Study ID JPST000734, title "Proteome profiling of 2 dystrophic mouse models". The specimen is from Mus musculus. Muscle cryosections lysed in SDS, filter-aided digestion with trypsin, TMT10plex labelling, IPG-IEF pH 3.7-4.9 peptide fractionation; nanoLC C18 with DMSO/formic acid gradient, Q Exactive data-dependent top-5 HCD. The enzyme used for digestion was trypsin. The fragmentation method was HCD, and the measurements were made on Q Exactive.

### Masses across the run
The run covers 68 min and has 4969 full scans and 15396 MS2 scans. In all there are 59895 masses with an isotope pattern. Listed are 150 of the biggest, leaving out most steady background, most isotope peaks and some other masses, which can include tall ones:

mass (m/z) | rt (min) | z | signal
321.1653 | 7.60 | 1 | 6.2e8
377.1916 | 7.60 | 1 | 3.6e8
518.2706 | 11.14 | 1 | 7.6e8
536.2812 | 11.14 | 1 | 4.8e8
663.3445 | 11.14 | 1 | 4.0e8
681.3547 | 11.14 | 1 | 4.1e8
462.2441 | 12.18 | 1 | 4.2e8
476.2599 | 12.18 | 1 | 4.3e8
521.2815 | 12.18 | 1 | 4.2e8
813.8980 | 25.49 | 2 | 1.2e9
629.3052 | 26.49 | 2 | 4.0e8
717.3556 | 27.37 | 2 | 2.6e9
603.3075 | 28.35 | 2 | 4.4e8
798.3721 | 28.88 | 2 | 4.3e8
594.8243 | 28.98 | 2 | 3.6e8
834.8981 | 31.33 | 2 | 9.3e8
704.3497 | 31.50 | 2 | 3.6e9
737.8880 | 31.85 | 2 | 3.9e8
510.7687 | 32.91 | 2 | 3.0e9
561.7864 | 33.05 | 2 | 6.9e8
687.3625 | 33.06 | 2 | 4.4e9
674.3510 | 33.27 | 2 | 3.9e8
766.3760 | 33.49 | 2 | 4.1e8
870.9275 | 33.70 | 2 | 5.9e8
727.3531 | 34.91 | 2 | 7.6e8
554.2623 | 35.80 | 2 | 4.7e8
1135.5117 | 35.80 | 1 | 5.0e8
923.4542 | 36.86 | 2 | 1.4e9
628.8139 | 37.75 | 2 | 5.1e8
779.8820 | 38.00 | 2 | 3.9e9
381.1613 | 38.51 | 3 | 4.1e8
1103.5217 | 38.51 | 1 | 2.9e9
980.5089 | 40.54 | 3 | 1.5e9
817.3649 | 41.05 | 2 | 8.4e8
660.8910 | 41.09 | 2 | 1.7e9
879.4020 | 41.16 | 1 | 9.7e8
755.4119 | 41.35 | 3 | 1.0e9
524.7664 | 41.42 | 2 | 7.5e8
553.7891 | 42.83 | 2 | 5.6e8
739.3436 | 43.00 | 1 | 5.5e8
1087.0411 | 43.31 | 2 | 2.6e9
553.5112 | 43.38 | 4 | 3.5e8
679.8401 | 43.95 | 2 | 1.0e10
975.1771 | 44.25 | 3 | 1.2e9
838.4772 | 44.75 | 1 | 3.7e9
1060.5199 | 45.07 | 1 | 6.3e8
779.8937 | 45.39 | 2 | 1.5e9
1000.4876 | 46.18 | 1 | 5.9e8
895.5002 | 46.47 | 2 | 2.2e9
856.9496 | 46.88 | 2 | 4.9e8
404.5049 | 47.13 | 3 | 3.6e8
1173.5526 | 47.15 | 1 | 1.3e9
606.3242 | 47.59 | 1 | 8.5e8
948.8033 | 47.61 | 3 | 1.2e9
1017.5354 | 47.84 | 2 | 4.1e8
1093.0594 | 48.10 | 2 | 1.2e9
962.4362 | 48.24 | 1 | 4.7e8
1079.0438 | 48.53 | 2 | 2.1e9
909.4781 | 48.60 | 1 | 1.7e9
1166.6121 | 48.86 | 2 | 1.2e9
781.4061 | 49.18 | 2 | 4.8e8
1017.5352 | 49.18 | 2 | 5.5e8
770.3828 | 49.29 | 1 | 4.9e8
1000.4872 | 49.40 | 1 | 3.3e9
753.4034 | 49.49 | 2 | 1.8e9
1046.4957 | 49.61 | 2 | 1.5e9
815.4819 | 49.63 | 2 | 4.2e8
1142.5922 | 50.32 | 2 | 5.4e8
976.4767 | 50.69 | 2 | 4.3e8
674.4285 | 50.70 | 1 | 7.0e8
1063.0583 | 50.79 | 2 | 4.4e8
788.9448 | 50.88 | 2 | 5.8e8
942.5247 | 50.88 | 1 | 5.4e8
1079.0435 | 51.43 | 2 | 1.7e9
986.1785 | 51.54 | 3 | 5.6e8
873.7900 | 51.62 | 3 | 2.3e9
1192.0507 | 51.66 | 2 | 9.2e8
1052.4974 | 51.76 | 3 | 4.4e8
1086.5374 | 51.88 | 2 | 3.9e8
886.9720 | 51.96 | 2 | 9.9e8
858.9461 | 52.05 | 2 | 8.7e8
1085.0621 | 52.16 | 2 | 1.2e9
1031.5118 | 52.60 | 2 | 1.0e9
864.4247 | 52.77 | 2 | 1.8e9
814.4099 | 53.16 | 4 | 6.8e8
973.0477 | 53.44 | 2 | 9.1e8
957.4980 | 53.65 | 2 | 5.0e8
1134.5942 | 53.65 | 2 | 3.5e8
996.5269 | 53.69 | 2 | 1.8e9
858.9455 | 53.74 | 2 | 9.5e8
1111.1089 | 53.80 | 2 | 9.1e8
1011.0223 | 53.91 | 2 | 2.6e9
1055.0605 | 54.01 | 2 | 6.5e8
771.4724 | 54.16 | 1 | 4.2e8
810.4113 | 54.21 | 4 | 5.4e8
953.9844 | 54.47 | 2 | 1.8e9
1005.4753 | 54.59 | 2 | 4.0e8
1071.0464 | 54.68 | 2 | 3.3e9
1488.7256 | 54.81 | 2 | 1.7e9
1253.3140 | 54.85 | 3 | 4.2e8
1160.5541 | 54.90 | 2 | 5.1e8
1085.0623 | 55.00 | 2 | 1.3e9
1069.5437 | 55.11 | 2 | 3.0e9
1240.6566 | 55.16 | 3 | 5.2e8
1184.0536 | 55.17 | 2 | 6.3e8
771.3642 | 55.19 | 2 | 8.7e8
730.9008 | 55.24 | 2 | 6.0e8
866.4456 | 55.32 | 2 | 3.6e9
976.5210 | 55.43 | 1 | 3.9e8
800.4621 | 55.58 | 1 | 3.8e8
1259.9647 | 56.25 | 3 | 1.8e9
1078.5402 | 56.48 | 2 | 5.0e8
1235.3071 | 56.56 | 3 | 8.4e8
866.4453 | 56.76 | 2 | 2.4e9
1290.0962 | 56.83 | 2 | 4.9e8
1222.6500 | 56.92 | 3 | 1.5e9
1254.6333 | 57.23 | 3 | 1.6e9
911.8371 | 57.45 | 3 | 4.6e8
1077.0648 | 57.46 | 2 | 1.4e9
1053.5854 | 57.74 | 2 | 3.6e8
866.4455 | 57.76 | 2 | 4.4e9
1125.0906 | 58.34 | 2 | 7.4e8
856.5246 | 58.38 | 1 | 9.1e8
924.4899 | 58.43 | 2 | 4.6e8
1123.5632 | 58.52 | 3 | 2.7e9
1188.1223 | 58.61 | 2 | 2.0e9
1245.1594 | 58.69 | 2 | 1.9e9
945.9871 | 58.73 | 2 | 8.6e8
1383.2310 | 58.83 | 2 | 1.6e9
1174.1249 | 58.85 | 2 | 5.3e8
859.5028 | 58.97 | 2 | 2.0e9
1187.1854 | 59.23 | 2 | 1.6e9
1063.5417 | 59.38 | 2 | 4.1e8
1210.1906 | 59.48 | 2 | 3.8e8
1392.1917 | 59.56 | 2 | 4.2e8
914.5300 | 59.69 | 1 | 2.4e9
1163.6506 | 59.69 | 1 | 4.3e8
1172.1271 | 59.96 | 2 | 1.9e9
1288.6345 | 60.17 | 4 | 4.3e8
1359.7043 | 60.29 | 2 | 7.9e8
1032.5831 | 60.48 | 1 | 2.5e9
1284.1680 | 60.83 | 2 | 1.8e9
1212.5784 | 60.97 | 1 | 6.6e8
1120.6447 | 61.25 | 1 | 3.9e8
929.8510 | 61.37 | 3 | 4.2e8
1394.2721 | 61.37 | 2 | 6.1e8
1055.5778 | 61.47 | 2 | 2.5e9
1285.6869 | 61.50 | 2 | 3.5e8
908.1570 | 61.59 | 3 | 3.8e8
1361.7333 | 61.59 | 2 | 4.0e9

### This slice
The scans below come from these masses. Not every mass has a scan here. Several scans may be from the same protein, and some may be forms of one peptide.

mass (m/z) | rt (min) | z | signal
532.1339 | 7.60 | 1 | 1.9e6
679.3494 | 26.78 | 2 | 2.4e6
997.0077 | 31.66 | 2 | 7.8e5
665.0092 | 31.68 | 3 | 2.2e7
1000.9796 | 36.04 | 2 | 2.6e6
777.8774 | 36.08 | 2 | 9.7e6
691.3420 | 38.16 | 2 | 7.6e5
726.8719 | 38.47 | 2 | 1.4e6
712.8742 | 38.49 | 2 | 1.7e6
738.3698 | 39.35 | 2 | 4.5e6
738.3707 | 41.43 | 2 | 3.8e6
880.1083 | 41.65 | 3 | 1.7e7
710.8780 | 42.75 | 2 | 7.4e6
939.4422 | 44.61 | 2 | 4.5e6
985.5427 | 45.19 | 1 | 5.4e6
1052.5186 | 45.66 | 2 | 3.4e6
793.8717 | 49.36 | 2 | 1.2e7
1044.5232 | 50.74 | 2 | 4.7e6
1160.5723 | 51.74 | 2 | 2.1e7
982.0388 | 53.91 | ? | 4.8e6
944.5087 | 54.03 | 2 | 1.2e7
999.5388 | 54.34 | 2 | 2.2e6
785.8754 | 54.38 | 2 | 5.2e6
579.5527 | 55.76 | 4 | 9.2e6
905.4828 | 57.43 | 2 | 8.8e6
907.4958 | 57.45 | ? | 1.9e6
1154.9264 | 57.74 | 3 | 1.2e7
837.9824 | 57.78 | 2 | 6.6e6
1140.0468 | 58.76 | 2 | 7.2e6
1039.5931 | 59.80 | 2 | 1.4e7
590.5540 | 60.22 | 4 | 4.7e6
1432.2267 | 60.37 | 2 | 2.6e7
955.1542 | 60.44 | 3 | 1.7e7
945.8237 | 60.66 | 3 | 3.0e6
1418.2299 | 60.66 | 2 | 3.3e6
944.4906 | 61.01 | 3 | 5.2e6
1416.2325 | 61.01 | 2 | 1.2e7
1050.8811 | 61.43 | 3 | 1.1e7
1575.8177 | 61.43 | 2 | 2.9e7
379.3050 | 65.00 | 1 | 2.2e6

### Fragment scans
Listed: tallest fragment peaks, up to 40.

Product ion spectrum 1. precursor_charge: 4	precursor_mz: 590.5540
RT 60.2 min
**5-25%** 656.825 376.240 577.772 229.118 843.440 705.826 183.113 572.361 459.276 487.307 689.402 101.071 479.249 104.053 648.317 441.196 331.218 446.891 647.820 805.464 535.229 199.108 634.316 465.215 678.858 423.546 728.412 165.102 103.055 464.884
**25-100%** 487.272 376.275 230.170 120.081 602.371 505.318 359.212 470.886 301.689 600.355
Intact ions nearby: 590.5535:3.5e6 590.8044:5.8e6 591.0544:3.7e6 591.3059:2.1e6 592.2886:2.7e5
Annotated peaks:
y1 +K[TMT6plex]	376.275
y2 +E	505.318
y3 +P	602.371
y3++	301.689
y4 +S	689.402
b1 +[TMT6plex]-E	359.212
b2 +Q	487.272
b3 +L	600.355
b4 +Q	728.412
b5 +D	843.440
y2-H2O	487.307
a1	331.218
a2	459.276
a3	572.361
Q immonium	101.071
M immonium	104.053
F immonium	120.081
intact tag	230.170
Shortlist:
- [TMT6plex]-EQLQDMGLIDLFSPEK[TMT6plex] with a calcium ion in place of two protons (+37.947 Da) (unlocalised) (90%)
Protein: Antithrombin-III (Serpinc1, P32261)

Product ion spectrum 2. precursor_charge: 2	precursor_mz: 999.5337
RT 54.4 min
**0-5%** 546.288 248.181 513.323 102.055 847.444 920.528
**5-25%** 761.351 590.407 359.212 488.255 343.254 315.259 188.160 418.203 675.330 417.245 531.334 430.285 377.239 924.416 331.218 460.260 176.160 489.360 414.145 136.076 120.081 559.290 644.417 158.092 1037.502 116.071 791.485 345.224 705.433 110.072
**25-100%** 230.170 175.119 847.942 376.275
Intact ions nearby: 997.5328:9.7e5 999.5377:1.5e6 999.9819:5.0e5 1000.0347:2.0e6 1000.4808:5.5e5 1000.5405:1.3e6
Annotated peaks:
y1 +K[TMT6plex]	376.275
y2 +I	489.360
y3 +T	590.407
y4 +D	705.433
b1 +[TMT6plex]-E	359.212
b2 +E	488.255
b3 +A	559.290
b5 +SD	761.351
b6 +Y	924.416
b7 +L	1037.502
a1	331.218
a2	460.260
E immonium	102.055
Y immonium	136.076
intact tag	230.170
Shortlist:
- [TMT6plex]-EEASDYLE[Methyl]LDTIK[TMT6plex] (85%)
Protein: Endoplasmin (Hsp90b1, P08113)

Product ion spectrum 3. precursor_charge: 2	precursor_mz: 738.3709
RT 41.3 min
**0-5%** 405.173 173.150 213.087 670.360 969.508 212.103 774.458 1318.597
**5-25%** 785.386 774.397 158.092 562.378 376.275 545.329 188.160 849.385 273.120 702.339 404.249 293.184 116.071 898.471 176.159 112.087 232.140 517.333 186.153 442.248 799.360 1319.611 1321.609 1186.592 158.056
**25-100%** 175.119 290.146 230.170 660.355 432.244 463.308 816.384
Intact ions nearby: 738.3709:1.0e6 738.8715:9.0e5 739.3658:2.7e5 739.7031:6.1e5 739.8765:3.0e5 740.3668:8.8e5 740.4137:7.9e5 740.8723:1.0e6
Annotated peaks:
y1 +R	175.119
y2 +D	290.146
y3 +D	405.173
y6 +PTV	702.339
y7 +N	816.384
b1 +[TMT6plex]-W[Oxidation]	432.244
b2 +I	545.329
b3 +D	660.355
b4 +N	774.397
b8	1186.592
y1-NH3	158.092
y2-NH3	273.120
y7-NH3	799.360
a1	404.249
a2	517.333
NP internal	212.103
R-NH3 immonium	112.087
intact tag	230.170
Shortlist:
- [TMT6plex]-W[Oxidation]IDNPTVDDR (90%)
Protein: Vinculin (Vcl, Q64727)

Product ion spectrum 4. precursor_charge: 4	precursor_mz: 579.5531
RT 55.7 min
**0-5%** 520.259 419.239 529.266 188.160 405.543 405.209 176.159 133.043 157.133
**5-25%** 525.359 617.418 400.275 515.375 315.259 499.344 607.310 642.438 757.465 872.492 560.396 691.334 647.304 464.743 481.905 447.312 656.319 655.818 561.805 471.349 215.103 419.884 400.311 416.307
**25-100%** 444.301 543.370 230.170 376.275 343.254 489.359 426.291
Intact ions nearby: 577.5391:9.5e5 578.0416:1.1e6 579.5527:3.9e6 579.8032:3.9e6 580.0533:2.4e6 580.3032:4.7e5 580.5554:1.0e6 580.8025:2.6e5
Annotated peaks:
y1 +K[TMT6plex]	376.275
y2 +L	489.359
y3 +A	560.396
y4 +G	617.418
y7++ +E[Cation:Ca]LC[Carbamidomethyl]	529.266
b1 +[TMT6plex]-I	343.254
b2 +T	444.301
b3 +V	543.370
b4 +V	642.438
b5 +D	757.465
b6 +D	872.492
y2-H2O	471.349
y7-H2O++	520.259
b2-H2O	426.291
b3-H2O	525.359
a1	315.259
a2	416.307
a3	515.375
VD internal	215.103
C(cam) immonium	133.043
intact tag	230.170
Shortlist:
- [TMT6plex]-ITVVDDADTVELC[Carbamidomethyl]GALK[TMT6plex] plus a calcium ion in place of two protons (+37.947 Da), site not determined (90%)
Protein: Glycerol-3-phosphate dehydrogenase 1-like protein (Gpd1l, Q3ULJ0)

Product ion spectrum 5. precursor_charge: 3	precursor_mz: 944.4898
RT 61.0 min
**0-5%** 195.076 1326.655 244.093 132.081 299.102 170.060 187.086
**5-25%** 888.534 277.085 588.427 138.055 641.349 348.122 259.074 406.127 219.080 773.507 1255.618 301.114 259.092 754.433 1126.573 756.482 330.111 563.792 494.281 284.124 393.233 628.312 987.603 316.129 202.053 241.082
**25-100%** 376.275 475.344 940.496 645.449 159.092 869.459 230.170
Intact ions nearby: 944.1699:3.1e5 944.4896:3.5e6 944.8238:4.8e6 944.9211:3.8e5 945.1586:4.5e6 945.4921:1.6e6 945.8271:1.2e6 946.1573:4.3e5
Annotated peaks:
y1 +K[TMT6plex]	376.275
y2 +V	475.344
y3 +L	588.427
y4 +G	645.449
y5 +Q	773.507
y6 +D	888.534
y7 +V	987.603
b1 +[TMT6plex]-Y	393.233
b2 +T	494.281
b3 +F	641.349
b4 +L	754.433
b5 +D	869.459
b6 +A	940.496
b7 +W	1126.573
b8 +E	1255.618
b9 +A	1326.655
y5-NH3	756.482
AM[Oxidation] internal	219.080
EE-H2O internal	241.082
DQ internal	244.093
M[Oxidation]E-H2O internal	259.074
EE internal	259.092
M[Oxidation]E internal	277.085
DQG internal	301.114
WE internal	316.129
EAM[Oxidation]-H2O internal	330.111
EAM[Oxidation] internal	348.122
M[Oxidation]EE internal	406.127
W immonium	159.092
intact tag	230.170
Shortlist:
- [TMT6plex]-YTFLDAWEAM[Oxidation]EELVDQGLVK[TMT6plex] (99%)
Protein: aldose reductase (Akr1b10, Q8BIV6)

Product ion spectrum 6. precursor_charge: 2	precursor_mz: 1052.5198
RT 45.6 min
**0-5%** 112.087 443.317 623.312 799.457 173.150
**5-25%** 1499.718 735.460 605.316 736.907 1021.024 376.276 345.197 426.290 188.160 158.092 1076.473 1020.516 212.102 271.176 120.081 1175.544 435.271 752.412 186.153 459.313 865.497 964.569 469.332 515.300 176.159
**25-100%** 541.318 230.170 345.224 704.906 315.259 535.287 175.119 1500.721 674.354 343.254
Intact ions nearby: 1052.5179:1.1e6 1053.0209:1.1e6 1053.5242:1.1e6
Annotated peaks:
y1 +R	175.119
y3 +VA	345.224
y5 +YD	623.312
y9	1076.473
y10 +V	1175.544
y13 +PNI	1499.718
b1 +[TMT6plex]-I	343.254
b3 +M[Oxidation]D	605.316
y1-NH3	158.092
b2-CH4SO	426.290
b3-CH4SO	541.318
b5-CH4SO	752.412
b6-CH4SO	865.497
b7-CH4SO	964.569
a1	315.259
p-CH4SO++	1020.516
R-NH3 immonium	112.087
intact tag	230.170
p-CH4SO++ M+1	1021.024
y13 M+1	1500.721
Shortlist:
- [TMT6plex]-IM[Oxidation]DPNIVGNEH[Oxidation]YDVAR (35%)
Protein: ATP synthase F(1) complex catalytic subunit beta, mitochondrial (Atp5f1b, P56480), if the peptide is right

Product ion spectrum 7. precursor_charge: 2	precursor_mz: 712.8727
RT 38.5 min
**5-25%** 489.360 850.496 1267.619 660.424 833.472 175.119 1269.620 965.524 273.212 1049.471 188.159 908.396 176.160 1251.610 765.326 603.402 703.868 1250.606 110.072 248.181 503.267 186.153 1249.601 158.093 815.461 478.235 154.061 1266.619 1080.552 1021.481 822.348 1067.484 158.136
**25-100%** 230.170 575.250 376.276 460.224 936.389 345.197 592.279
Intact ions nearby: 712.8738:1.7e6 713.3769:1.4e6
Annotated peaks:
y1 +K[TMT6plex]	376.276
y2 +I	489.360
y3 +N	603.402
y4 +G	660.424
y5 +W[Trp->Kynurenin]	850.496
y6 +D	965.524
y7 +D	1080.552
b1 +[TMT6plex]-D	345.197
b2 +D	460.224
b3 +D	575.250
b4 +W[Trp->Kynurenin]	765.326
b5 +G	822.348
b6 +N	936.389
b7 +I	1049.471
y5-NH3	833.472
a6	908.396
a7	1021.481
p-H2O++	703.868
intact tag	230.170
Shortlist:
- [TMT6plex]-DDDW[Trp->Kynurenin]GNIK[TMT6plex] (90%)
Protein: Ubiquitin carboxyl-terminal hydrolase 14 (Usp14, Q9JMA1)

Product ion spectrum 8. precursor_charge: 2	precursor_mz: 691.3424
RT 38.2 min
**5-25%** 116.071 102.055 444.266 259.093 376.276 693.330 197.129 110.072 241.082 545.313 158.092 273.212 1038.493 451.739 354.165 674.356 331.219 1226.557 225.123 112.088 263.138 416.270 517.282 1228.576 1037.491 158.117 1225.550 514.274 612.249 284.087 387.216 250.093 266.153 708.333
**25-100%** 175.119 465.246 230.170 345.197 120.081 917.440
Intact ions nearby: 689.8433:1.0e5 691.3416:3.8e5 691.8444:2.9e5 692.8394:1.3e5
Annotated peaks:
y1 +R	175.119
y3 +FE[Methyl]	465.246
y5 +QD	708.333
y8 +VTE	1037.491
b1 +[TMT6plex]-D	345.197
b2 +V	444.266
b3 +T	545.313
b4 +E	674.356
b6 +QD	917.440
y1-NH3	158.092
a2	416.270
E immonium	102.055
R-NH3 immonium	112.088
F immonium	120.081
intact tag	230.170
Shortlist:
- [TMT6plex]-DVTEQDFE[Methyl]R (90%)
Protein: Collagen alpha-6(VI) chain (Col6a6, Q8C6K9)

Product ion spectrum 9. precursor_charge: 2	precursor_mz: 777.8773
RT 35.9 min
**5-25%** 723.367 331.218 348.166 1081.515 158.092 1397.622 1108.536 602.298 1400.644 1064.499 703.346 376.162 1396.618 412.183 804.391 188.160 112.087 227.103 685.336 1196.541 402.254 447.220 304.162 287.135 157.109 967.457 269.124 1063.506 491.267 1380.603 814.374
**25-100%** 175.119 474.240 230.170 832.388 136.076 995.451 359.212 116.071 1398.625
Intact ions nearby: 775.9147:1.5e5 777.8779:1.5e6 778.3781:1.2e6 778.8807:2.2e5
Annotated peaks:
y1 +R	175.119
y2 +E	304.162
y3 +E[Methyl]	447.220
y5 +YL	723.367
y8 +QTE	1081.515
y9 +D	1196.541
b1 +[TMT6plex]-E	359.212
b2 +D	474.240
b3 +Q	602.298
b4 +T	703.346
b5 +E	832.388
b6 +Y	995.451
b7 +L	1108.536
y1-H2O	157.109
y1-NH3	158.092
y2-NH3	287.135
y8-H2O	1063.506
b4-H2O	685.336
b5-H2O	814.374
a1	331.218
a5	804.391
a6	967.457
R-NH3 immonium	112.087
Y immonium	136.076
intact tag	230.170
Shortlist:
- [TMT6plex]-EDQTEYLE[Methyl]ER (90%)
Protein: Heat shock protein HSP 90-beta (Hsp90ab1, P11499) (or a close relative)

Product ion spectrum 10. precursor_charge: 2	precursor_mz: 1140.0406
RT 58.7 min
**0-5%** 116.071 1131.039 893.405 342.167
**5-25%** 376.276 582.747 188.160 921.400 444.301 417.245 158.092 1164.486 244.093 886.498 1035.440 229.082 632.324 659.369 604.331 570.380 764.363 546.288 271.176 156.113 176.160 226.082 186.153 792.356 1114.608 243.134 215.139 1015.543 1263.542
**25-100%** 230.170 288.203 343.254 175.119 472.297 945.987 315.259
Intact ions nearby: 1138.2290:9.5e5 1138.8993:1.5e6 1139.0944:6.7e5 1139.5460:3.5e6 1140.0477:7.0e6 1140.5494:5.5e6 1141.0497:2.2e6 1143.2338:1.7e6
Annotated peaks:
y1 +R	175.119
y2 +I	288.203
y3 +E	417.245
y4 +E	546.288
y5 +I	659.369
y7 +NI	886.498
y8 +E	1015.543
y9 +V	1114.608
b1 +[TMT6plex]-L	343.254
b2 +E	472.297
b3 +C[Carbamidomethyl]	632.324
b4 +C[Carbamidomethyl]	792.356
b5 +E	921.400
b6 +N	1035.440
b7 +E	1164.486
b8 +V	1263.542
y1-NH3	158.092
y2-NH3	271.176
a1	315.259
a2	444.301
a3	604.331
a4	764.363
a5	893.405
p-NH3++	1131.039
IE-CO internal	215.139
EN-H2O internal	226.082
IE internal	243.134
EN internal	244.093
intact tag	230.170
Shortlist:
- [TMT6plex]-LEC[Carbamidomethyl]C[Carbamidomethyl]ENEVENIIEEIR with an M+1 precursor (85%)
Protein: NEDD8 ultimate buster 1 (Nub1, P54729)

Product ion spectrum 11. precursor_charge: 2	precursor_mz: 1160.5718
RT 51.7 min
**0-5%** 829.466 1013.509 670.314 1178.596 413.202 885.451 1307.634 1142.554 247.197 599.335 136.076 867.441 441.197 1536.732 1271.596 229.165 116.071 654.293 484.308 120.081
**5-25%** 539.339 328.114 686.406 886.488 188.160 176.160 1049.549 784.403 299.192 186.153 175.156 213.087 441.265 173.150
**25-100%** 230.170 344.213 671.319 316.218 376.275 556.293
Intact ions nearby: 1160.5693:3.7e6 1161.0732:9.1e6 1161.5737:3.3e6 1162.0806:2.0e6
Annotated peaks:
y1 +K[TMT6plex]	376.275
y2 +Y	539.339
y3 +F	686.406
y4 +E[Methyl]	829.466
y5 +G	886.488
y6 +Y	1049.549
y7 +E	1178.596
y8 +E	1307.634
y10 +TQ	1536.732
b1 +[TMT6plex]-N	344.213
b2 +P	441.265
b3 +D	556.293
b4 +D	671.319
b5 +I	784.403
b6 +T	885.451
b7 +Q	1013.509
b8 +E	1142.554
b9 +E	1271.596
b4-NH3	654.293
b6-H2O	867.441
a1	316.218
PD internal	213.087
PDD internal	328.114
PDDI internal	441.197
F immonium	120.081
Y immonium	136.076
intact tag	230.170
Shortlist:
- [TMT6plex]-NPDDITQEEYGE[Methyl]FYK[TMT6plex] (90%)
Protein: Heat shock protein HSP 90-beta (Hsp90ab1, P11499)

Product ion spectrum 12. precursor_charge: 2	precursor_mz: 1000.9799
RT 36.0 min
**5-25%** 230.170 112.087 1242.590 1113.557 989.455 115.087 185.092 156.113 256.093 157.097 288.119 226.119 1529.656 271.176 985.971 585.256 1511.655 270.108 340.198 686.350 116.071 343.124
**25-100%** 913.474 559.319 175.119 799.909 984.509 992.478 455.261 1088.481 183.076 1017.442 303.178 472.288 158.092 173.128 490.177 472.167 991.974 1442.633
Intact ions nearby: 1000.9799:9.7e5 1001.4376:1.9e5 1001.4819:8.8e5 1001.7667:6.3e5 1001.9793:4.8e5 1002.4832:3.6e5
Annotated peaks:
y1 +R	175.119
y4 +PSL	472.288
y5 +S	559.319
y9	913.474
y10 +A	984.509
y11 +E	1113.557
y12 +E	1242.590
y15++ +SIR	799.909
b3 +[Acetyl]-SAS	288.119
b5 +DS	490.177
b9	1017.442
b10 +A	1088.481
b14	1442.633
b15 +S	1529.656
y1-NH3	158.092
y2-NH3	271.176
y4-NH3	455.261
b2-H2O	183.076
b3-H2O	270.108
b5-H2O	472.167
b6-H2O	585.256
b15-H2O	1511.655
a9	989.455
p-H2O++	991.974
p-NH3++	992.478
SP-CO internal	157.097
SP internal	185.092
APG internal	226.119
R-NH3 immonium	112.087
Shortlist:
- [Acetyl]-SASDSIREEAPGAESPSLR (99%)
Protein: Transmembrane and ubiquitin-like domain-containing protein 1 (Tmub1, Q9JMG3)

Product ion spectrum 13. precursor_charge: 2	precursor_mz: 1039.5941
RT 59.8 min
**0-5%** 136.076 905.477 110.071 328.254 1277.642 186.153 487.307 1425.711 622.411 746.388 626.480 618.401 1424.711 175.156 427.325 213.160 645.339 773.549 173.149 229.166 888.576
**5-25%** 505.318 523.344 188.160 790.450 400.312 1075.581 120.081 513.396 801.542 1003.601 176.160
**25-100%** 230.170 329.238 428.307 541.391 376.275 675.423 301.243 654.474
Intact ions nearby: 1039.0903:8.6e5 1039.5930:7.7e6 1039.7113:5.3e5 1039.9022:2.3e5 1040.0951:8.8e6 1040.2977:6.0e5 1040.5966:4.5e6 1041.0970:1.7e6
Annotated peaks:
y1 +K[TMT6plex]	376.275
y2 +E	505.318
y3 +I	618.401
y4 +G	675.423
y5 +D	790.450
y6 +D	905.477
y8 +GL	1075.581
y10 +SD	1277.642
y11 +F	1424.711
b1 +[TMT6plex]-V	329.238
b2 +V	428.307
b3 +L	541.391
b4 +L	654.474
b5 +F	801.542
b6 +S	888.576
b7 +D	1003.601
y2-H2O	487.307
a1	301.243
a2	400.312
a3	513.396
a4	626.480
a5	773.549
VL internal	213.160
F immonium	120.081
intact tag	230.170
y11 M+1	1425.711
Shortlist:
- [TMT6plex]-VVLLFSDGLDDGIEK[TMT6plex] (99%)
Protein: Collagen alpha-6(VI) chain (Col6a6, Q8C6K9)

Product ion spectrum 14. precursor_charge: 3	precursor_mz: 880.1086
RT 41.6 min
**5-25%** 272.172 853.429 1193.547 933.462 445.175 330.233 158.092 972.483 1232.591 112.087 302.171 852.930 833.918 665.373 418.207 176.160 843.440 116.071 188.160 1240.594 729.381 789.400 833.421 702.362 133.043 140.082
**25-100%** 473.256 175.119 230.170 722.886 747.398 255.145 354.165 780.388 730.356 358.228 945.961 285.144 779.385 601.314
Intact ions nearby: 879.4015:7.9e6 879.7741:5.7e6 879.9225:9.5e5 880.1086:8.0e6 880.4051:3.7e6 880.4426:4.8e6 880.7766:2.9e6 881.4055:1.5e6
Annotated peaks:
y1 +R	175.119
y6	747.398
y8 +AD	933.462
y10 +ME	1193.547
y12++ +K[TMT6plex]D	833.421
b1 +[TMT6plex]-Q	358.228
b2 +D	473.256
b3 +Q	601.314
b4 +E	730.356
b5 +L	843.440
b6 +E	972.483
b7++ +K[TMT6plex]	665.373
b8++ +D	722.886
b10++ +ME	852.930
b12++ +AD	945.961
y1-NH3	158.092
a1	330.233
a4	702.362
R-NH3 immonium	112.087
intact tag	230.170
y12++ M+1	833.918
b10++ M+1	853.429
Shortlist:
- [TMT6plex]-QDQELEK[TMT6plex]DMEADQTTLER with an M+1 precursor (99%)
Protein: ATP-binding cassette sub-family C member 9 (Abcc9, P70170)

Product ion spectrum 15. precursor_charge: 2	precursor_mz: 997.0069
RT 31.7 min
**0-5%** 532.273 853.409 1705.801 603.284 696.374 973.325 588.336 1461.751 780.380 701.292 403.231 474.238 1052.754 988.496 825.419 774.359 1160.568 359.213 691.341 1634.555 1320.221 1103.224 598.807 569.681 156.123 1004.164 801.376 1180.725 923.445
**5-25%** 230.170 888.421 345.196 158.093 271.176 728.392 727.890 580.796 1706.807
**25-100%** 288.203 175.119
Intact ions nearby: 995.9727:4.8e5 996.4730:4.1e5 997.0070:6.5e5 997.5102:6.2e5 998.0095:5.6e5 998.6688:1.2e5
Annotated peaks:
y1 +R	175.119
y2 +I	288.203
y3 +D	403.231
y4 +E	532.273
b1 +[TMT6plex]-D	345.196
b2 +E	474.238
b3 +E	603.284
b9	1461.751
b11 +ED	1705.801
b11++	853.409
y1-NH3	158.093
y2-NH3	271.176
p-NH3++	988.496
intact tag	230.170
b11 M+1	1706.807
Shortlist:
- [TMT6plex]-DEEGK[TMT6plex]ELSDEDIR (99%)
Protein: Cytochrome P450, family 4, subfamily f, polypeptide 39 (Cyp4f39, Q8BGU0)

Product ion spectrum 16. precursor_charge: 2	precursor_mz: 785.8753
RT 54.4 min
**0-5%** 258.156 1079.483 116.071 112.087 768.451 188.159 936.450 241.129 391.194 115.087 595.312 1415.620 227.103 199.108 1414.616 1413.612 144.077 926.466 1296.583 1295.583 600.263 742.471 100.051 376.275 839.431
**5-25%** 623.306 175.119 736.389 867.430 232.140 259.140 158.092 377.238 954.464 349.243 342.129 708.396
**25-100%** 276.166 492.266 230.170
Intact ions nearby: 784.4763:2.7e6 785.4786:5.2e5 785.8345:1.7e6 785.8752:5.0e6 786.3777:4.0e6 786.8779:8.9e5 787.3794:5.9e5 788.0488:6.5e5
Annotated peaks:
y1 +R	175.119
y2 +T	276.166
y3 +D	391.194
y9	1079.483
b1 +[TMT6plex]-F	377.238
b2 +D	492.266
b3 +M	623.306
b4 +L	736.389
b5 +M	867.430
b6 +S	954.464
b9 +PED	1295.583
y1-NH3	158.092
y2-H2O	258.156
y2-NH3	259.140
y5-NH3	600.263
b6-H2O	936.450
a1	349.243
a3	595.312
a4	708.396
a5	839.431
a6	926.466
PE-CO internal	199.108
PE internal	227.103
PED internal	342.129
R-NH3 immonium	112.087
intact tag	230.170
b9 M+1	1296.583
Shortlist:
- [TMT6plex]-FDMLMSPEDTR (99%)
Protein: Leucine-rich repeat-containing protein 20 (Lrrc20, Q8CI70)

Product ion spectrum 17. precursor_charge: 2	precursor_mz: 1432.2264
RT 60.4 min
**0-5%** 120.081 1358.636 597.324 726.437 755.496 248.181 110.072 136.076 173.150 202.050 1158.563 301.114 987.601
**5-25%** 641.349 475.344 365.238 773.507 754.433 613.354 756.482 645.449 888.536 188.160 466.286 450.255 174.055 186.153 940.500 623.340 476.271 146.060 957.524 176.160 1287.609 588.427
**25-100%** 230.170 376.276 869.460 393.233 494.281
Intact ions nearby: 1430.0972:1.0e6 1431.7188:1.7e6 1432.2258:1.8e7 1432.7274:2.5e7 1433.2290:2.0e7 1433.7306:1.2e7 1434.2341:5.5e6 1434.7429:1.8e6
Relative to scan 5, the neutral mass is about 31.99 Da heavier. Shared peaks include scan 5's b6, y1, y2, y3, y4, y5, y6 and y7. Moved by the same mass: scan 5's b7 to 1158.563, b8 to 1287.609, b9 to 1358.636.
Annotated peaks:
y1 +K[TMT6plex]	376.276
y2 +V	475.344
y3 +L	588.427
y4 +G	645.449
y5 +Q	773.507
y6 +D	888.536
y7 +V	987.601
b1 +[TMT6plex]-Y	393.233
b2 +T	494.281
b3 +F	641.349
b4 +L	754.433
b5 +D	869.460
b6 +A	940.500
b7 +W[Dioxidation]	1158.563
b8 +E	1287.609
b9 +A	1358.636
y5-NH3	756.482
b2-H2O	476.271
b3-H2O	623.340
a1	365.238
a2	466.286
a3	613.354
a4	726.437
DQG internal	301.114
F immonium	120.081
Y immonium	136.076
intact tag	230.170
Shortlist:
- [TMT6plex]-YTFLDAW[Dioxidation]EAM[Oxidation]EELVDQGLVK[TMT6plex] (90%)
Protein: aldose reductase (Akr1b10, Q8BIV6)

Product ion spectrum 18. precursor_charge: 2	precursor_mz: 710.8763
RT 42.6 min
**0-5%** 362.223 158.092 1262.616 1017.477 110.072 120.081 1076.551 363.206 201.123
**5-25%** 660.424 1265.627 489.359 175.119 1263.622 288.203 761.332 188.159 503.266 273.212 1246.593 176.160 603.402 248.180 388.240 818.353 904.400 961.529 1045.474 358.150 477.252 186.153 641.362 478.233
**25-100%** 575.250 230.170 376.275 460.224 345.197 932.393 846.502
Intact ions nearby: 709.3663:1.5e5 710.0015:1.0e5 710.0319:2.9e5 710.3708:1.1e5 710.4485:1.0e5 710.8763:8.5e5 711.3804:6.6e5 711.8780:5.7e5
Against scan 7, the neutral mass is about 3.99 Da lighter. Recurring here: scan 7's b1, b2, b3, y1, y2, y3 and y4. Moved by the same mass: that scan's b4 to 761.332, b5 to 818.353, b6 to 932.393, b7 to 1045.474, y5 to 846.502.
Annotated peaks:
y1 +K[TMT6plex]	376.275
y2 +I	489.359
y3 +N	603.402
y4 +G	660.424
y5 +W	846.502
y6 +D	961.529
y7 +D	1076.551
b1 +[TMT6plex]-D	345.197
b2 +D	460.224
b3 +D	575.250
b4 +W	761.332
b5 +G	818.353
b6 +N	932.393
b7 +I	1045.474
a6	904.400
a7	1017.477
WGN internal	358.150
intact tag	230.170
Shortlist:
- [TMT6plex]-DDDWGNIK[TMT6plex] (99%)
Protein: Ubiquitin carboxyl-terminal hydrolase 14 (Usp14, Q9JMA1)

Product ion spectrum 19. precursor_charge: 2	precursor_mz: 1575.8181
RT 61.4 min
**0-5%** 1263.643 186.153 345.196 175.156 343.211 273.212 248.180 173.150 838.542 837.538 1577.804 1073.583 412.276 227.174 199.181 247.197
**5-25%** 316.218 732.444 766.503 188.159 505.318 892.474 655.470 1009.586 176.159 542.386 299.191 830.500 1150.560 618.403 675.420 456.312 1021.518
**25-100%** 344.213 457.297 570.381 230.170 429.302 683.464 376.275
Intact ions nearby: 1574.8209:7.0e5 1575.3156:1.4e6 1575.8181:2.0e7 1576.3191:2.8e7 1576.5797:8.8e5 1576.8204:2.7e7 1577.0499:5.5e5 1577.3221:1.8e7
Annotated peaks:
y1 +K[TMT6plex]	376.275
y2 +E	505.318
y3 +L	618.403
y4 +G	675.420
y5 +G	732.444
y6 +C[Carbamidomethyl]	892.474
y7 +E	1021.518
y8 +E	1150.560
y9 +I	1263.643
b1 +[TMT6plex]-N	344.213
b2 +I	457.297
b3 +L	570.381
b4 +I	683.464
b5 +M[Oxidation]	830.500
b8 +AGD	1073.583
b5-CH4SO	766.503
b6-CH4SO	837.538
b8-CH4SO	1009.586
a1	316.218
a2	429.302
a3	542.386
a4	655.470
IL-CO internal	199.181
IL internal	227.174
intact tag	230.170
b6-CH4SO M+1	838.542
Shortlist:
- [TMT6plex]-NILIM[Oxidation]AGDEASTIAEIIEEC[Carbamidomethyl]GGLEK[TMT6plex] (99%)
Protein: Importin subunit alpha-4 (Kpna3, O35344)

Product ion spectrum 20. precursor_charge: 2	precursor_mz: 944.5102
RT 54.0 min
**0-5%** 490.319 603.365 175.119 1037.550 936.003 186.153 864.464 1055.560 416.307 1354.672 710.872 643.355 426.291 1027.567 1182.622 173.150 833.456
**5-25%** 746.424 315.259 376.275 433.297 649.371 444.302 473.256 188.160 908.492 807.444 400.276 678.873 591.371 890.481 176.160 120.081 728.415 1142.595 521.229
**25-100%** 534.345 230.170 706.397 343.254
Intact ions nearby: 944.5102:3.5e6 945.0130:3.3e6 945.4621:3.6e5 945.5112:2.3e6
Annotated peaks:
y1 +K[TMT6plex]	376.275
y2 +G	433.297
y3 +T	534.345
y4 +N[Deamidated]	649.371
y5 +P	746.424
y6 +S	833.456
y9 +TTF	1182.622
b1 +[TMT6plex]-L	343.254
b2 +T	444.302
b3 +F	591.371
b4 +D	706.397
b5 +T	807.444
b6 +T	908.492
b7 +F	1055.560
b8 +S	1142.595
b10 +PN[Deamidated]	1354.672
y5-H2O	728.415
b2-H2O	426.291
b6-H2O	890.481
b7-H2O	1037.550
a1	315.259
a2	416.307
a7	1027.567
p-NH3++	936.003
F immonium	120.081
intact tag	230.170
Shortlist:
- [TMT6plex]-LTFDTTFSPN[Deamidated]TGK[TMT6plex] (99%)
Protein: Non-selective voltage-gated ion channel VDAC2 (Vdac2, Q60930)

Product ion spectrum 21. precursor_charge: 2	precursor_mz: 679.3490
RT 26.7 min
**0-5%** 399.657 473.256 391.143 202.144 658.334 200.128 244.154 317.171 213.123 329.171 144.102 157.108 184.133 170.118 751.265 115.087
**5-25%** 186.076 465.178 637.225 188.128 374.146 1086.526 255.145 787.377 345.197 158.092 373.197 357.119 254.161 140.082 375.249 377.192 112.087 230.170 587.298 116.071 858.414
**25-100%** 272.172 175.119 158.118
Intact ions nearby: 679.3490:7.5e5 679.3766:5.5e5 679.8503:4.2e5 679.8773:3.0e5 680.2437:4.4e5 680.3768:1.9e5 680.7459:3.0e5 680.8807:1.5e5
Annotated peaks:
y1 +R	175.119
y2 +P	272.172
b1 +[TMT6plex]-D	345.197
b2 +Q	473.256
b3 +N	587.298
b4 +A	658.334
b5 +E	787.377
b6 +A	858.414
b8 +LD	1086.526
y1-H2O	157.108
y1-NH3	158.092
y2-H2O	254.161
y2-NH3	255.145
R-NH3 immonium	112.087
intact tag	230.170
Shortlist:
- [TMT6plex]-DQNAEALDPR (99%)
Protein: Ankyrin repeat domain-containing protein 13A (Ankrd13a, Q80UP5)

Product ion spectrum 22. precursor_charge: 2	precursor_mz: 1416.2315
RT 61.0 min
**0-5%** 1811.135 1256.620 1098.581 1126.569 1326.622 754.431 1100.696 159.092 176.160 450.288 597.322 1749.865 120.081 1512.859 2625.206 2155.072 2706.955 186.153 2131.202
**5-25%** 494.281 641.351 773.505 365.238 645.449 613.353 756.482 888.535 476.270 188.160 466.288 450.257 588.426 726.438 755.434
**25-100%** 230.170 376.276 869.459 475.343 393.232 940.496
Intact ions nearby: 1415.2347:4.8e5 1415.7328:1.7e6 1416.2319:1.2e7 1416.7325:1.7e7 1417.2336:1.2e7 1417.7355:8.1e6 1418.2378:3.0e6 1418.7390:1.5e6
Same neutral mass as scan 5, in a different charge state and at about the same time. Recurring here: that scan's b6, b7, y1, y2, y3, y4, y5 and y6.
Annotated peaks:
y1 +K[TMT6plex]	376.276
y2 +V	475.343
y3 +L	588.426
y4 +G	645.449
y5 +Q	773.505
y6 +D	888.535
y8 +LV	1100.696
b1 +[TMT6plex]-Y	393.232
b2 +T	494.281
b3 +F	641.351
b4 +L	754.431
b5 +D	869.459
b6 +A	940.496
b7 +W	1126.569
y5-NH3	756.482
b2-H2O	476.270
a1	365.238
a2	466.288
a3	613.353
a4	726.438
a7	1098.581
F immonium	120.081
W immonium	159.092
intact tag	230.170
Shortlist:
- [TMT6plex]-YTFLDAWEAM[Oxidation]EELVDQGLVK[TMT6plex] (99%)
Protein: aldose reductase (Akr1b10, Q8BIV6)

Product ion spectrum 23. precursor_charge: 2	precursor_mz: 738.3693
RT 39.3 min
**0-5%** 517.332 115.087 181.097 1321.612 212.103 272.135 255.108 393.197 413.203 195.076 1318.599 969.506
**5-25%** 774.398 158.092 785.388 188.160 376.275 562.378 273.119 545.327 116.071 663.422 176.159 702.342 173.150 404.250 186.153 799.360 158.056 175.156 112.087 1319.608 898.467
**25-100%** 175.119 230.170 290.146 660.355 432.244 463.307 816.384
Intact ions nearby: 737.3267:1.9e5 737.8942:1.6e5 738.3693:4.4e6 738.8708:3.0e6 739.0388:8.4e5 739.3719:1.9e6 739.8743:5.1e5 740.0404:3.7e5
The same precursor as scan 3, but 2 min earlier. Shared peaks include scan 3's b1, b2, b3, b4, y1, y2, y6 and y7.
Annotated peaks:
y1 +R	175.119
y2 +D	290.146
y6	702.342
y7 +N	816.384
b1 +[TMT6plex]-W[Oxidation]	432.244
b2 +I	545.327
b3 +D	660.355
b4 +N	774.398
y1-NH3	158.092
y2-H2O	272.135
y2-NH3	273.119
y7-NH3	799.360
a1	404.250
a2	517.332
NP internal	212.103
PTVD internal	413.203
R-NH3 immonium	112.087
intact tag	230.170
Shortlist:
- [TMT6plex]-W[Oxidation]IDNPTVDDR (90%)
Protein: Vinculin (Vcl, Q64727)

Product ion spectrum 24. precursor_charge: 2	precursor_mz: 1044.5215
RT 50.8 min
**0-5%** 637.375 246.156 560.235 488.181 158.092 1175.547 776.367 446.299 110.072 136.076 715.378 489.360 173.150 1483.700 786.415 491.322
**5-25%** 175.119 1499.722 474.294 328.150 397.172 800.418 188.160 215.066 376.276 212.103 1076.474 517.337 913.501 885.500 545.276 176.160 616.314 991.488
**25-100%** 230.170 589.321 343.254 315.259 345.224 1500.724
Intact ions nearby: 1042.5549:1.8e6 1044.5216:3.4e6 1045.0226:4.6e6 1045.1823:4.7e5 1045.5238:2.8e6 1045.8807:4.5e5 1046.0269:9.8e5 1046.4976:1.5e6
Annotated peaks:
y1 +R	175.119
y2 +A	246.156
y3 +V	345.224
y6 +H[Oxidation]YD	776.367
y9 +GNE	1076.474
y10 +V	1175.547
y13 +PNI	1499.722
b1 +[TMT6plex]-I	343.254
b2 +M	474.294
b3 +D	589.321
b5 +PN	800.418
b6 +I	913.501
y1-NH3	158.092
a1	315.259
a2	446.299
PN internal	212.103
H immonium	110.072
Y immonium	136.076
intact tag	230.170
y13 M+1	1500.724
Shortlist:
- [TMT6plex]-IMDPNIVGNEH[Oxidation]YDVAR (70%)
Protein: ATP synthase F(1) complex catalytic subunit beta, mitochondrial (Atp5f1b, P56480), if the peptide is right

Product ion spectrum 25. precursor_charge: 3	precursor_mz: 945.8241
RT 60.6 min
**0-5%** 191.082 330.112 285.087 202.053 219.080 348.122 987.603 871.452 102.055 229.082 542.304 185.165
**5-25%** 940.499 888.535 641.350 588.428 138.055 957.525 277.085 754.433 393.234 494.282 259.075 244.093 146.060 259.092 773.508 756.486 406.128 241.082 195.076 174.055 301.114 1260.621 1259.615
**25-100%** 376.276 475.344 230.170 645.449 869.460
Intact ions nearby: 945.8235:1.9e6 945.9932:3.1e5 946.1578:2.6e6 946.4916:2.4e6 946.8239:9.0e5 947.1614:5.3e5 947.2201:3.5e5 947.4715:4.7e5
Against scan 22, the neutral mass is about 4.00 Da heavier. Shared peaks include scan 22's b5, b6, y1, y2, y3, y4, y5 and y6.
Annotated peaks:
y1 +K[TMT6plex]	376.276
y2 +V	475.344
y3 +L	588.428
y4 +G	645.449
y5 +Q	773.508
y6 +D	888.535
y7 +V	987.603
b1 +[TMT6plex]-Y	393.234
b2 +T	494.282
b3 +F	641.350
b4 +L	754.433
b5 +D	869.460
b6 +A	940.499
b8 +W[Trp->Kynurenin]E	1259.615
y5-NH3	756.486
AM[Oxidation] internal	219.080
EE-H2O internal	241.082
DQ internal	244.093
M[Oxidation]E-H2O internal	259.075
EE internal	259.092
M[Oxidation]E internal	277.085
DQG internal	301.114
EAM[Oxidation]-H2O internal	330.112
EAM[Oxidation] internal	348.122
M[Oxidation]EE internal	406.128
E immonium	102.055
intact tag	230.170
b8 M+1	1260.621
Shortlist:
- [TMT6plex]-YTFLDAW[Trp->Kynurenin]EAM[Oxidation]EELVDQGLVK[TMT6plex] (85%)
Protein: aldose reductase (Akr1b10, Q8BIV6)

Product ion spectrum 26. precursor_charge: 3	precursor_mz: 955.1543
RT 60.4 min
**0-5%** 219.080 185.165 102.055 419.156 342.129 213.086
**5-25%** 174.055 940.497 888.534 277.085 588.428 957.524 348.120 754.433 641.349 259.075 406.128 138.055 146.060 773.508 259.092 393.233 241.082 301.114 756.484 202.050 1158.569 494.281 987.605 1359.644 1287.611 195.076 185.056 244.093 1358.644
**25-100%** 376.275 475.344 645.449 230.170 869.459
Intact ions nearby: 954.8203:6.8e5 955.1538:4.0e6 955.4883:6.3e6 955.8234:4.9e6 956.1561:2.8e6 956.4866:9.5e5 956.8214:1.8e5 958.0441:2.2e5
The same neutral mass as scan 17, in a different charge state and at about the same time. Recurring here: that scan's b9, y1, y2, y3, y4, y5, y6 and y7.
Annotated peaks:
y1 +K[TMT6plex]	376.275
y2 +V	475.344
y3 +L	588.428
y4 +G	645.449
y5 +Q	773.508
y6 +D	888.534
y7 +V	987.605
b1 +[TMT6plex]-Y	393.233
b2 +T	494.281
b3 +F	641.349
b4 +L	754.433
b5 +D	869.459
b6 +A	940.497
b7 +W[Dioxidation]	1158.569
b8 +E	1287.611
b9 +A	1358.644
y5-NH3	756.484
AM[Oxidation] internal	219.080
EE-H2O internal	241.082
DQ internal	244.093
M[Oxidation]E-H2O internal	259.075
EE internal	259.092
M[Oxidation]E internal	277.085
DQG internal	301.114
W[Dioxidation]E internal	348.120
M[Oxidation]EE internal	406.128
AW[Dioxidation]E internal	419.156
E immonium	102.055
intact tag	230.170
b9 M+1	1359.644
Shortlist:
- [TMT6plex]-YTFLDAW[Dioxidation]EAM[Oxidation]EELVDQGLVK[TMT6plex] (90%)
Protein: aldose reductase (Akr1b10, Q8BIV6)

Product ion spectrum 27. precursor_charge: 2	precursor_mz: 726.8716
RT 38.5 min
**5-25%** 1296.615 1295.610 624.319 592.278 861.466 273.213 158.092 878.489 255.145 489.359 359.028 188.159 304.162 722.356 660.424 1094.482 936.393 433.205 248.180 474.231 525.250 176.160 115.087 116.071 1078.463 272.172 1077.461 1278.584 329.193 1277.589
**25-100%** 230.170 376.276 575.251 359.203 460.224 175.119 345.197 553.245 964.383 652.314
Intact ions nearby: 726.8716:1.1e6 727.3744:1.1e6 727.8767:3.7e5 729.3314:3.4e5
Relative to scan 18, this peptide measures about 31.99 Da heavier. Recurring here: that scan's b1, b2, b3, y1, y2 and y4. Shifted by that mass: scan 18's b6 to 964.383, b7 to 1077.461, y5 to 878.489.
Annotated peaks:
y1 +K[TMT6plex]	376.276
y2 +I	489.359
y4 +GN	660.424
y5 +W[Dioxidation]	878.489
b1 +[TMT6plex]-D	345.197
b2 +D	460.224
b3 +D	575.251
b6 +W[Dioxidation]GN	964.383
b7 +I	1077.461
y5-NH3	861.466
a6	936.393
intact tag	230.170
b7 M+1	1078.463
Shortlist:
- [TMT6plex]-DDDW[Dioxidation]GNIK[TMT6plex] (90%)
Protein: Ubiquitin carboxyl-terminal hydrolase 14 (Usp14, Q9JMA1)

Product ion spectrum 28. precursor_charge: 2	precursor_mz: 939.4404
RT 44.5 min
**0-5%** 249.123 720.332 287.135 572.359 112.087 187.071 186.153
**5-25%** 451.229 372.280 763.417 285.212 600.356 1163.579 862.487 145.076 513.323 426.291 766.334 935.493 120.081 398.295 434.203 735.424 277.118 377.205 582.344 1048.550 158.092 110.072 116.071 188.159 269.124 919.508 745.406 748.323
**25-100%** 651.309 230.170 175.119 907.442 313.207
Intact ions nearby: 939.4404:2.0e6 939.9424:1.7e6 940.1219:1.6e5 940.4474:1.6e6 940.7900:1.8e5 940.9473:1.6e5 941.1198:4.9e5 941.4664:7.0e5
Annotated peaks:
y1 +R	175.119
y3 +FE	451.229
y5 +AE	651.309
y6 +N[Deamidated]	766.334
b1 +[TMT6plex]-M[Oxidation]	377.205
y1-NH3	158.092
y2-NH3	287.135
y3-NH3	434.203
y6-H2O	748.323
b2-CH4SO	426.291
b3-CH4SO	513.323
b4-CH4SO	600.356
b5-CH4SO	763.417
b6-CH4SO	862.487
b7-CH4SO	919.508
b8-CH4SO	1048.550
b9-CH4SO	1163.579
p-CH4SO++	907.442
R-NH3 immonium	112.087
F immonium	120.081
intact tag	230.170
Shortlist:
- [TMT6plex]-M[Oxidation]ISSYVGEN[Deamidated]AEFER (65%)
Protein: Succinyl-CoA:3-ketoacid coenzyme A transferase 1, mitochondrial (Oxct1, Q9D0K2), if the peptide is right

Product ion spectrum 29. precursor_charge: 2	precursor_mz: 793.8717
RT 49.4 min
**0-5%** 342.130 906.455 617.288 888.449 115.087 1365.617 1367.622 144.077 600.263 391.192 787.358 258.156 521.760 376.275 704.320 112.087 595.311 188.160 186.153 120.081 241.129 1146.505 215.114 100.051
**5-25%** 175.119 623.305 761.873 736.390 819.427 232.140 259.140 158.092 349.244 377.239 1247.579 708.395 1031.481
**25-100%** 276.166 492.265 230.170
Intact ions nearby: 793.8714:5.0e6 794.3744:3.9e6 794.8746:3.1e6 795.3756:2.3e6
Against scan 16, the neutral mass is about 15.99 Da heavier. Recurring here: that scan's b1, b2, b3, b4, y1, y2 and y3.
Annotated peaks:
y1 +R	175.119
y2 +T	276.166
y3 +D	391.192
y5 +PE	617.288
y6 +S	704.320
b1 +[TMT6plex]-F	377.239
b2 +D	492.265
b3 +M	623.305
b4 +L	736.390
y1-NH3	158.092
y2-H2O	258.156
y2-NH3	259.140
y5-NH3	600.263
y7-CH4SO	787.358
y9-CH4SO	1031.481
y10-CH4SO	1146.505
b5-CH4SO	819.427
b6-CH4SO	906.455
b9-CH4SO	1247.579
a1	349.244
a3	595.311
a4	708.395
p-CH4SO++	761.873
PED internal	342.130
R-NH3 immonium	112.087
F immonium	120.081
intact tag	230.170
Shortlist:
- [TMT6plex]-FDMLM[Oxidation]SPEDTR (99%)
Protein: Leucine-rich repeat-containing protein 20 (Lrrc20, Q8CI70)

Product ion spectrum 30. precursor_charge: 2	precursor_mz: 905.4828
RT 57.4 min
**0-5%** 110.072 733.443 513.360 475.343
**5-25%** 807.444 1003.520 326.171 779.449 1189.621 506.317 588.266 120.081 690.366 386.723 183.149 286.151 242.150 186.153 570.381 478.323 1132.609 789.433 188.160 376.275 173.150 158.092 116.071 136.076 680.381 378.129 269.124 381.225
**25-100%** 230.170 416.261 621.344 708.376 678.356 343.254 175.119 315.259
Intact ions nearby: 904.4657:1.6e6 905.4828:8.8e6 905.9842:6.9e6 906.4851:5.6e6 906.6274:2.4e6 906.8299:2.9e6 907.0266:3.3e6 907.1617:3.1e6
Annotated peaks:
y1 +R	175.119
y3 +LQ	416.261
y5 +FD	678.356
y8 +PID	1003.520
y10 +SV	1189.621
b1 +[TMT6plex]-L	343.254
b2 +Y	506.317
b3 +D	621.344
b4 +S	708.376
b5 +V	807.444
b8 +PID	1132.609
y1-NH3	158.092
y2-NH3	286.151
b4-H2O	690.366
b5-H2O	789.433
a1	315.259
a2	478.323
a4	680.381
a5	779.449
LQ internal	242.150
PID internal	326.171
DFD internal	378.129
PIDFD internal	588.266
F immonium	120.081
Y immonium	136.076
intact tag	230.170
Shortlist:
- [TMT6plex]-LYDSVPIDFDLQR (99%)
Protein: Collagen, type XXII, alpha 1 (Col22a1, E9Q7P1)

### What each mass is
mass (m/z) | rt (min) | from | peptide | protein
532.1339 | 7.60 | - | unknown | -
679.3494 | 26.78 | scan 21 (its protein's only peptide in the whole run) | [TMT6plex]-DQNAEALDPR | Ankrd13a (rests on one peptide)
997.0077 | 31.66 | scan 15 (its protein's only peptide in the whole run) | [TMT6plex]-DEEGK[TMT6plex]ELSDEDIR | Cyp4f39 (rests on one peptide)
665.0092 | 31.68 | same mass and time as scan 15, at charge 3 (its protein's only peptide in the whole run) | [TMT6plex]-DEEGK[TMT6plex]ELSDEDIR | Cyp4f39 (rests on one peptide)
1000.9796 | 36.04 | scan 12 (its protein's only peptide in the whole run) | [Acetyl]-SASDSIREEAPGAESPSLR | Tmub1 (rests on one peptide)
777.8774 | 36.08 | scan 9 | [TMT6plex]-EDQTEYLE[Methyl]ER | Hsp90ab1 (or a close relative)
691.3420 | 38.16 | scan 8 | [TMT6plex]-DVTEQDFE[Methyl]R | Col6a6
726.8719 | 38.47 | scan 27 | [TMT6plex]-DDDW[Dioxidation]GNIK[TMT6plex] | Usp14
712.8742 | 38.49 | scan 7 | [TMT6plex]-DDDW[Trp->Kynurenin]GNIK[TMT6plex] | Usp14
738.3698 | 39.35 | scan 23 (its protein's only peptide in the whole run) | [TMT6plex]-W[Oxidation]IDNPTVDDR | Vcl (rests on one peptide)
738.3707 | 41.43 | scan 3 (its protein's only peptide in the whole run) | [TMT6plex]-W[Oxidation]IDNPTVDDR | Vcl (rests on one peptide)
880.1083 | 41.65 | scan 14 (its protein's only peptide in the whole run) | [TMT6plex]-QDQELEK[TMT6plex]DMEADQTTLER with an M+1 precursor | Abcc9 (rests on one peptide)
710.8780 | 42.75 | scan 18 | [TMT6plex]-DDDWGNIK[TMT6plex] | Usp14
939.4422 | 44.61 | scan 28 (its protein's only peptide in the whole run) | [TMT6plex]-M[Oxidation]ISSYVGEN[Deamidated]AEFER (uncertain) | Oxct1, if the peptide is right (rests on one peptide)
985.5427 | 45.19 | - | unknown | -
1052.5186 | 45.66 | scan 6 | [TMT6plex]-IM[Oxidation]DPNIVGNEH[Oxidation]YDVAR (only a guess) | Atp5f1b, if the peptide is right
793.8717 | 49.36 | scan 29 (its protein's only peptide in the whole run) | [TMT6plex]-FDMLM[Oxidation]SPEDTR | Lrrc20 (rests on one peptide)
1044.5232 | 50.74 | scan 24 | [TMT6plex]-IMDPNIVGNEH[Oxidation]YDVAR (uncertain) | Atp5f1b, if the peptide is right
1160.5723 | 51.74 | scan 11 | [TMT6plex]-NPDDITQEEYGE[Methyl]FYK[TMT6plex] | Hsp90ab1
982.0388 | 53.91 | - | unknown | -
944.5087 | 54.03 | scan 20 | [TMT6plex]-LTFDTTFSPN[Deamidated]TGK[TMT6plex] | Vdac2
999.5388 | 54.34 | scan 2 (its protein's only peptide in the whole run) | [TMT6plex]-EEASDYLE[Methyl]LDTIK[TMT6plex] | Hsp90b1 (rests on one peptide)
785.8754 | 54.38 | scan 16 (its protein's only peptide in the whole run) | [TMT6plex]-FDMLMSPEDTR | Lrrc20 (rests on one peptide)
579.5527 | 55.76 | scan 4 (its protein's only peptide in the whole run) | [TMT6plex]-ITVVDDADTVELC[Carbamidomethyl]GALK[TMT6plex] plus a calcium ion in place of two protons (+37.947 Da), site not determined | Gpd1l (rests on one peptide)
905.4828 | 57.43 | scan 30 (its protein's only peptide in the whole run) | [TMT6plex]-LYDSVPIDFDLQR | Col22a1 (rests on one peptide)
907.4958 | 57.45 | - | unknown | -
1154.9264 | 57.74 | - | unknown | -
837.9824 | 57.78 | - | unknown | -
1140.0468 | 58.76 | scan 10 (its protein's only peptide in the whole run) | [TMT6plex]-LEC[Carbamidomethyl]C[Carbamidomethyl]ENEVENIIEEIR with an M+1 precursor | Nub1 (rests on one peptide)
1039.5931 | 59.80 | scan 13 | [TMT6plex]-VVLLFSDGLDDGIEK[TMT6plex] | Col6a6
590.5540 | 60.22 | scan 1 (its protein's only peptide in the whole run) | [TMT6plex]-EQLQDMGLIDLFSPEK[TMT6plex], carrying a calcium ion in place of two protons (+37.947 Da) at an undetermined site | Serpinc1 (rests on one peptide)
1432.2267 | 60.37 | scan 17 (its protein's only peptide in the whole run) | [TMT6plex]-YTFLDAW[Dioxidation]EAM[Oxidation]EELVDQGLVK[TMT6plex] | Akr1b10 (rests on one peptide)
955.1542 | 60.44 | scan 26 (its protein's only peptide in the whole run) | [TMT6plex]-YTFLDAW[Dioxidation]EAM[Oxidation]EELVDQGLVK[TMT6plex] | Akr1b10 (rests on one peptide)
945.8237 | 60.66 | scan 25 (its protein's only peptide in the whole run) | [TMT6plex]-YTFLDAW[Trp->Kynurenin]EAM[Oxidation]EELVDQGLVK[TMT6plex] | Akr1b10 (rests on one peptide)
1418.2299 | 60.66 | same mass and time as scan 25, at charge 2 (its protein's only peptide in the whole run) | [TMT6plex]-YTFLDAW[Trp->Kynurenin]EAM[Oxidation]EELVDQGLVK[TMT6plex] | Akr1b10 (rests on one peptide)
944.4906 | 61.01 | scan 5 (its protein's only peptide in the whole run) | [TMT6plex]-YTFLDAWEAM[Oxidation]EELVDQGLVK[TMT6plex] | Akr1b10 (rests on one peptide)
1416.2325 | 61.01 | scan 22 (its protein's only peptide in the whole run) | [TMT6plex]-YTFLDAWEAM[Oxidation]EELVDQGLVK[TMT6plex] | Akr1b10 (rests on one peptide)
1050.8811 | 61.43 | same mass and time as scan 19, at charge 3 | [TMT6plex]-NILIM[Oxidation]AGDEASTIAEIIEEC[Carbamidomethyl]GGLEK[TMT6plex] | Kpna3
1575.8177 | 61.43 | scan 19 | [TMT6plex]-NILIM[Oxidation]AGDEASTIAEIIEEC[Carbamidomethyl]GGLEK[TMT6plex] | Kpna3
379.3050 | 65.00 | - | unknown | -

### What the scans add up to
- Scans 8 and 13: 2 peptides of Collagen alpha-6(VI) chain (Col6a6, Q8C6K9). These scans cover residues 1297-1311 and 1766-1774 of its 2265 residues.
- Scans 9 and 11: 2 peptides of Heat shock protein HSP 90-beta (Hsp90ab1, P11499). These scans cover residues 187-196 and 292-306 of its 724 residues. 1 of the peptides could also come from a close relative.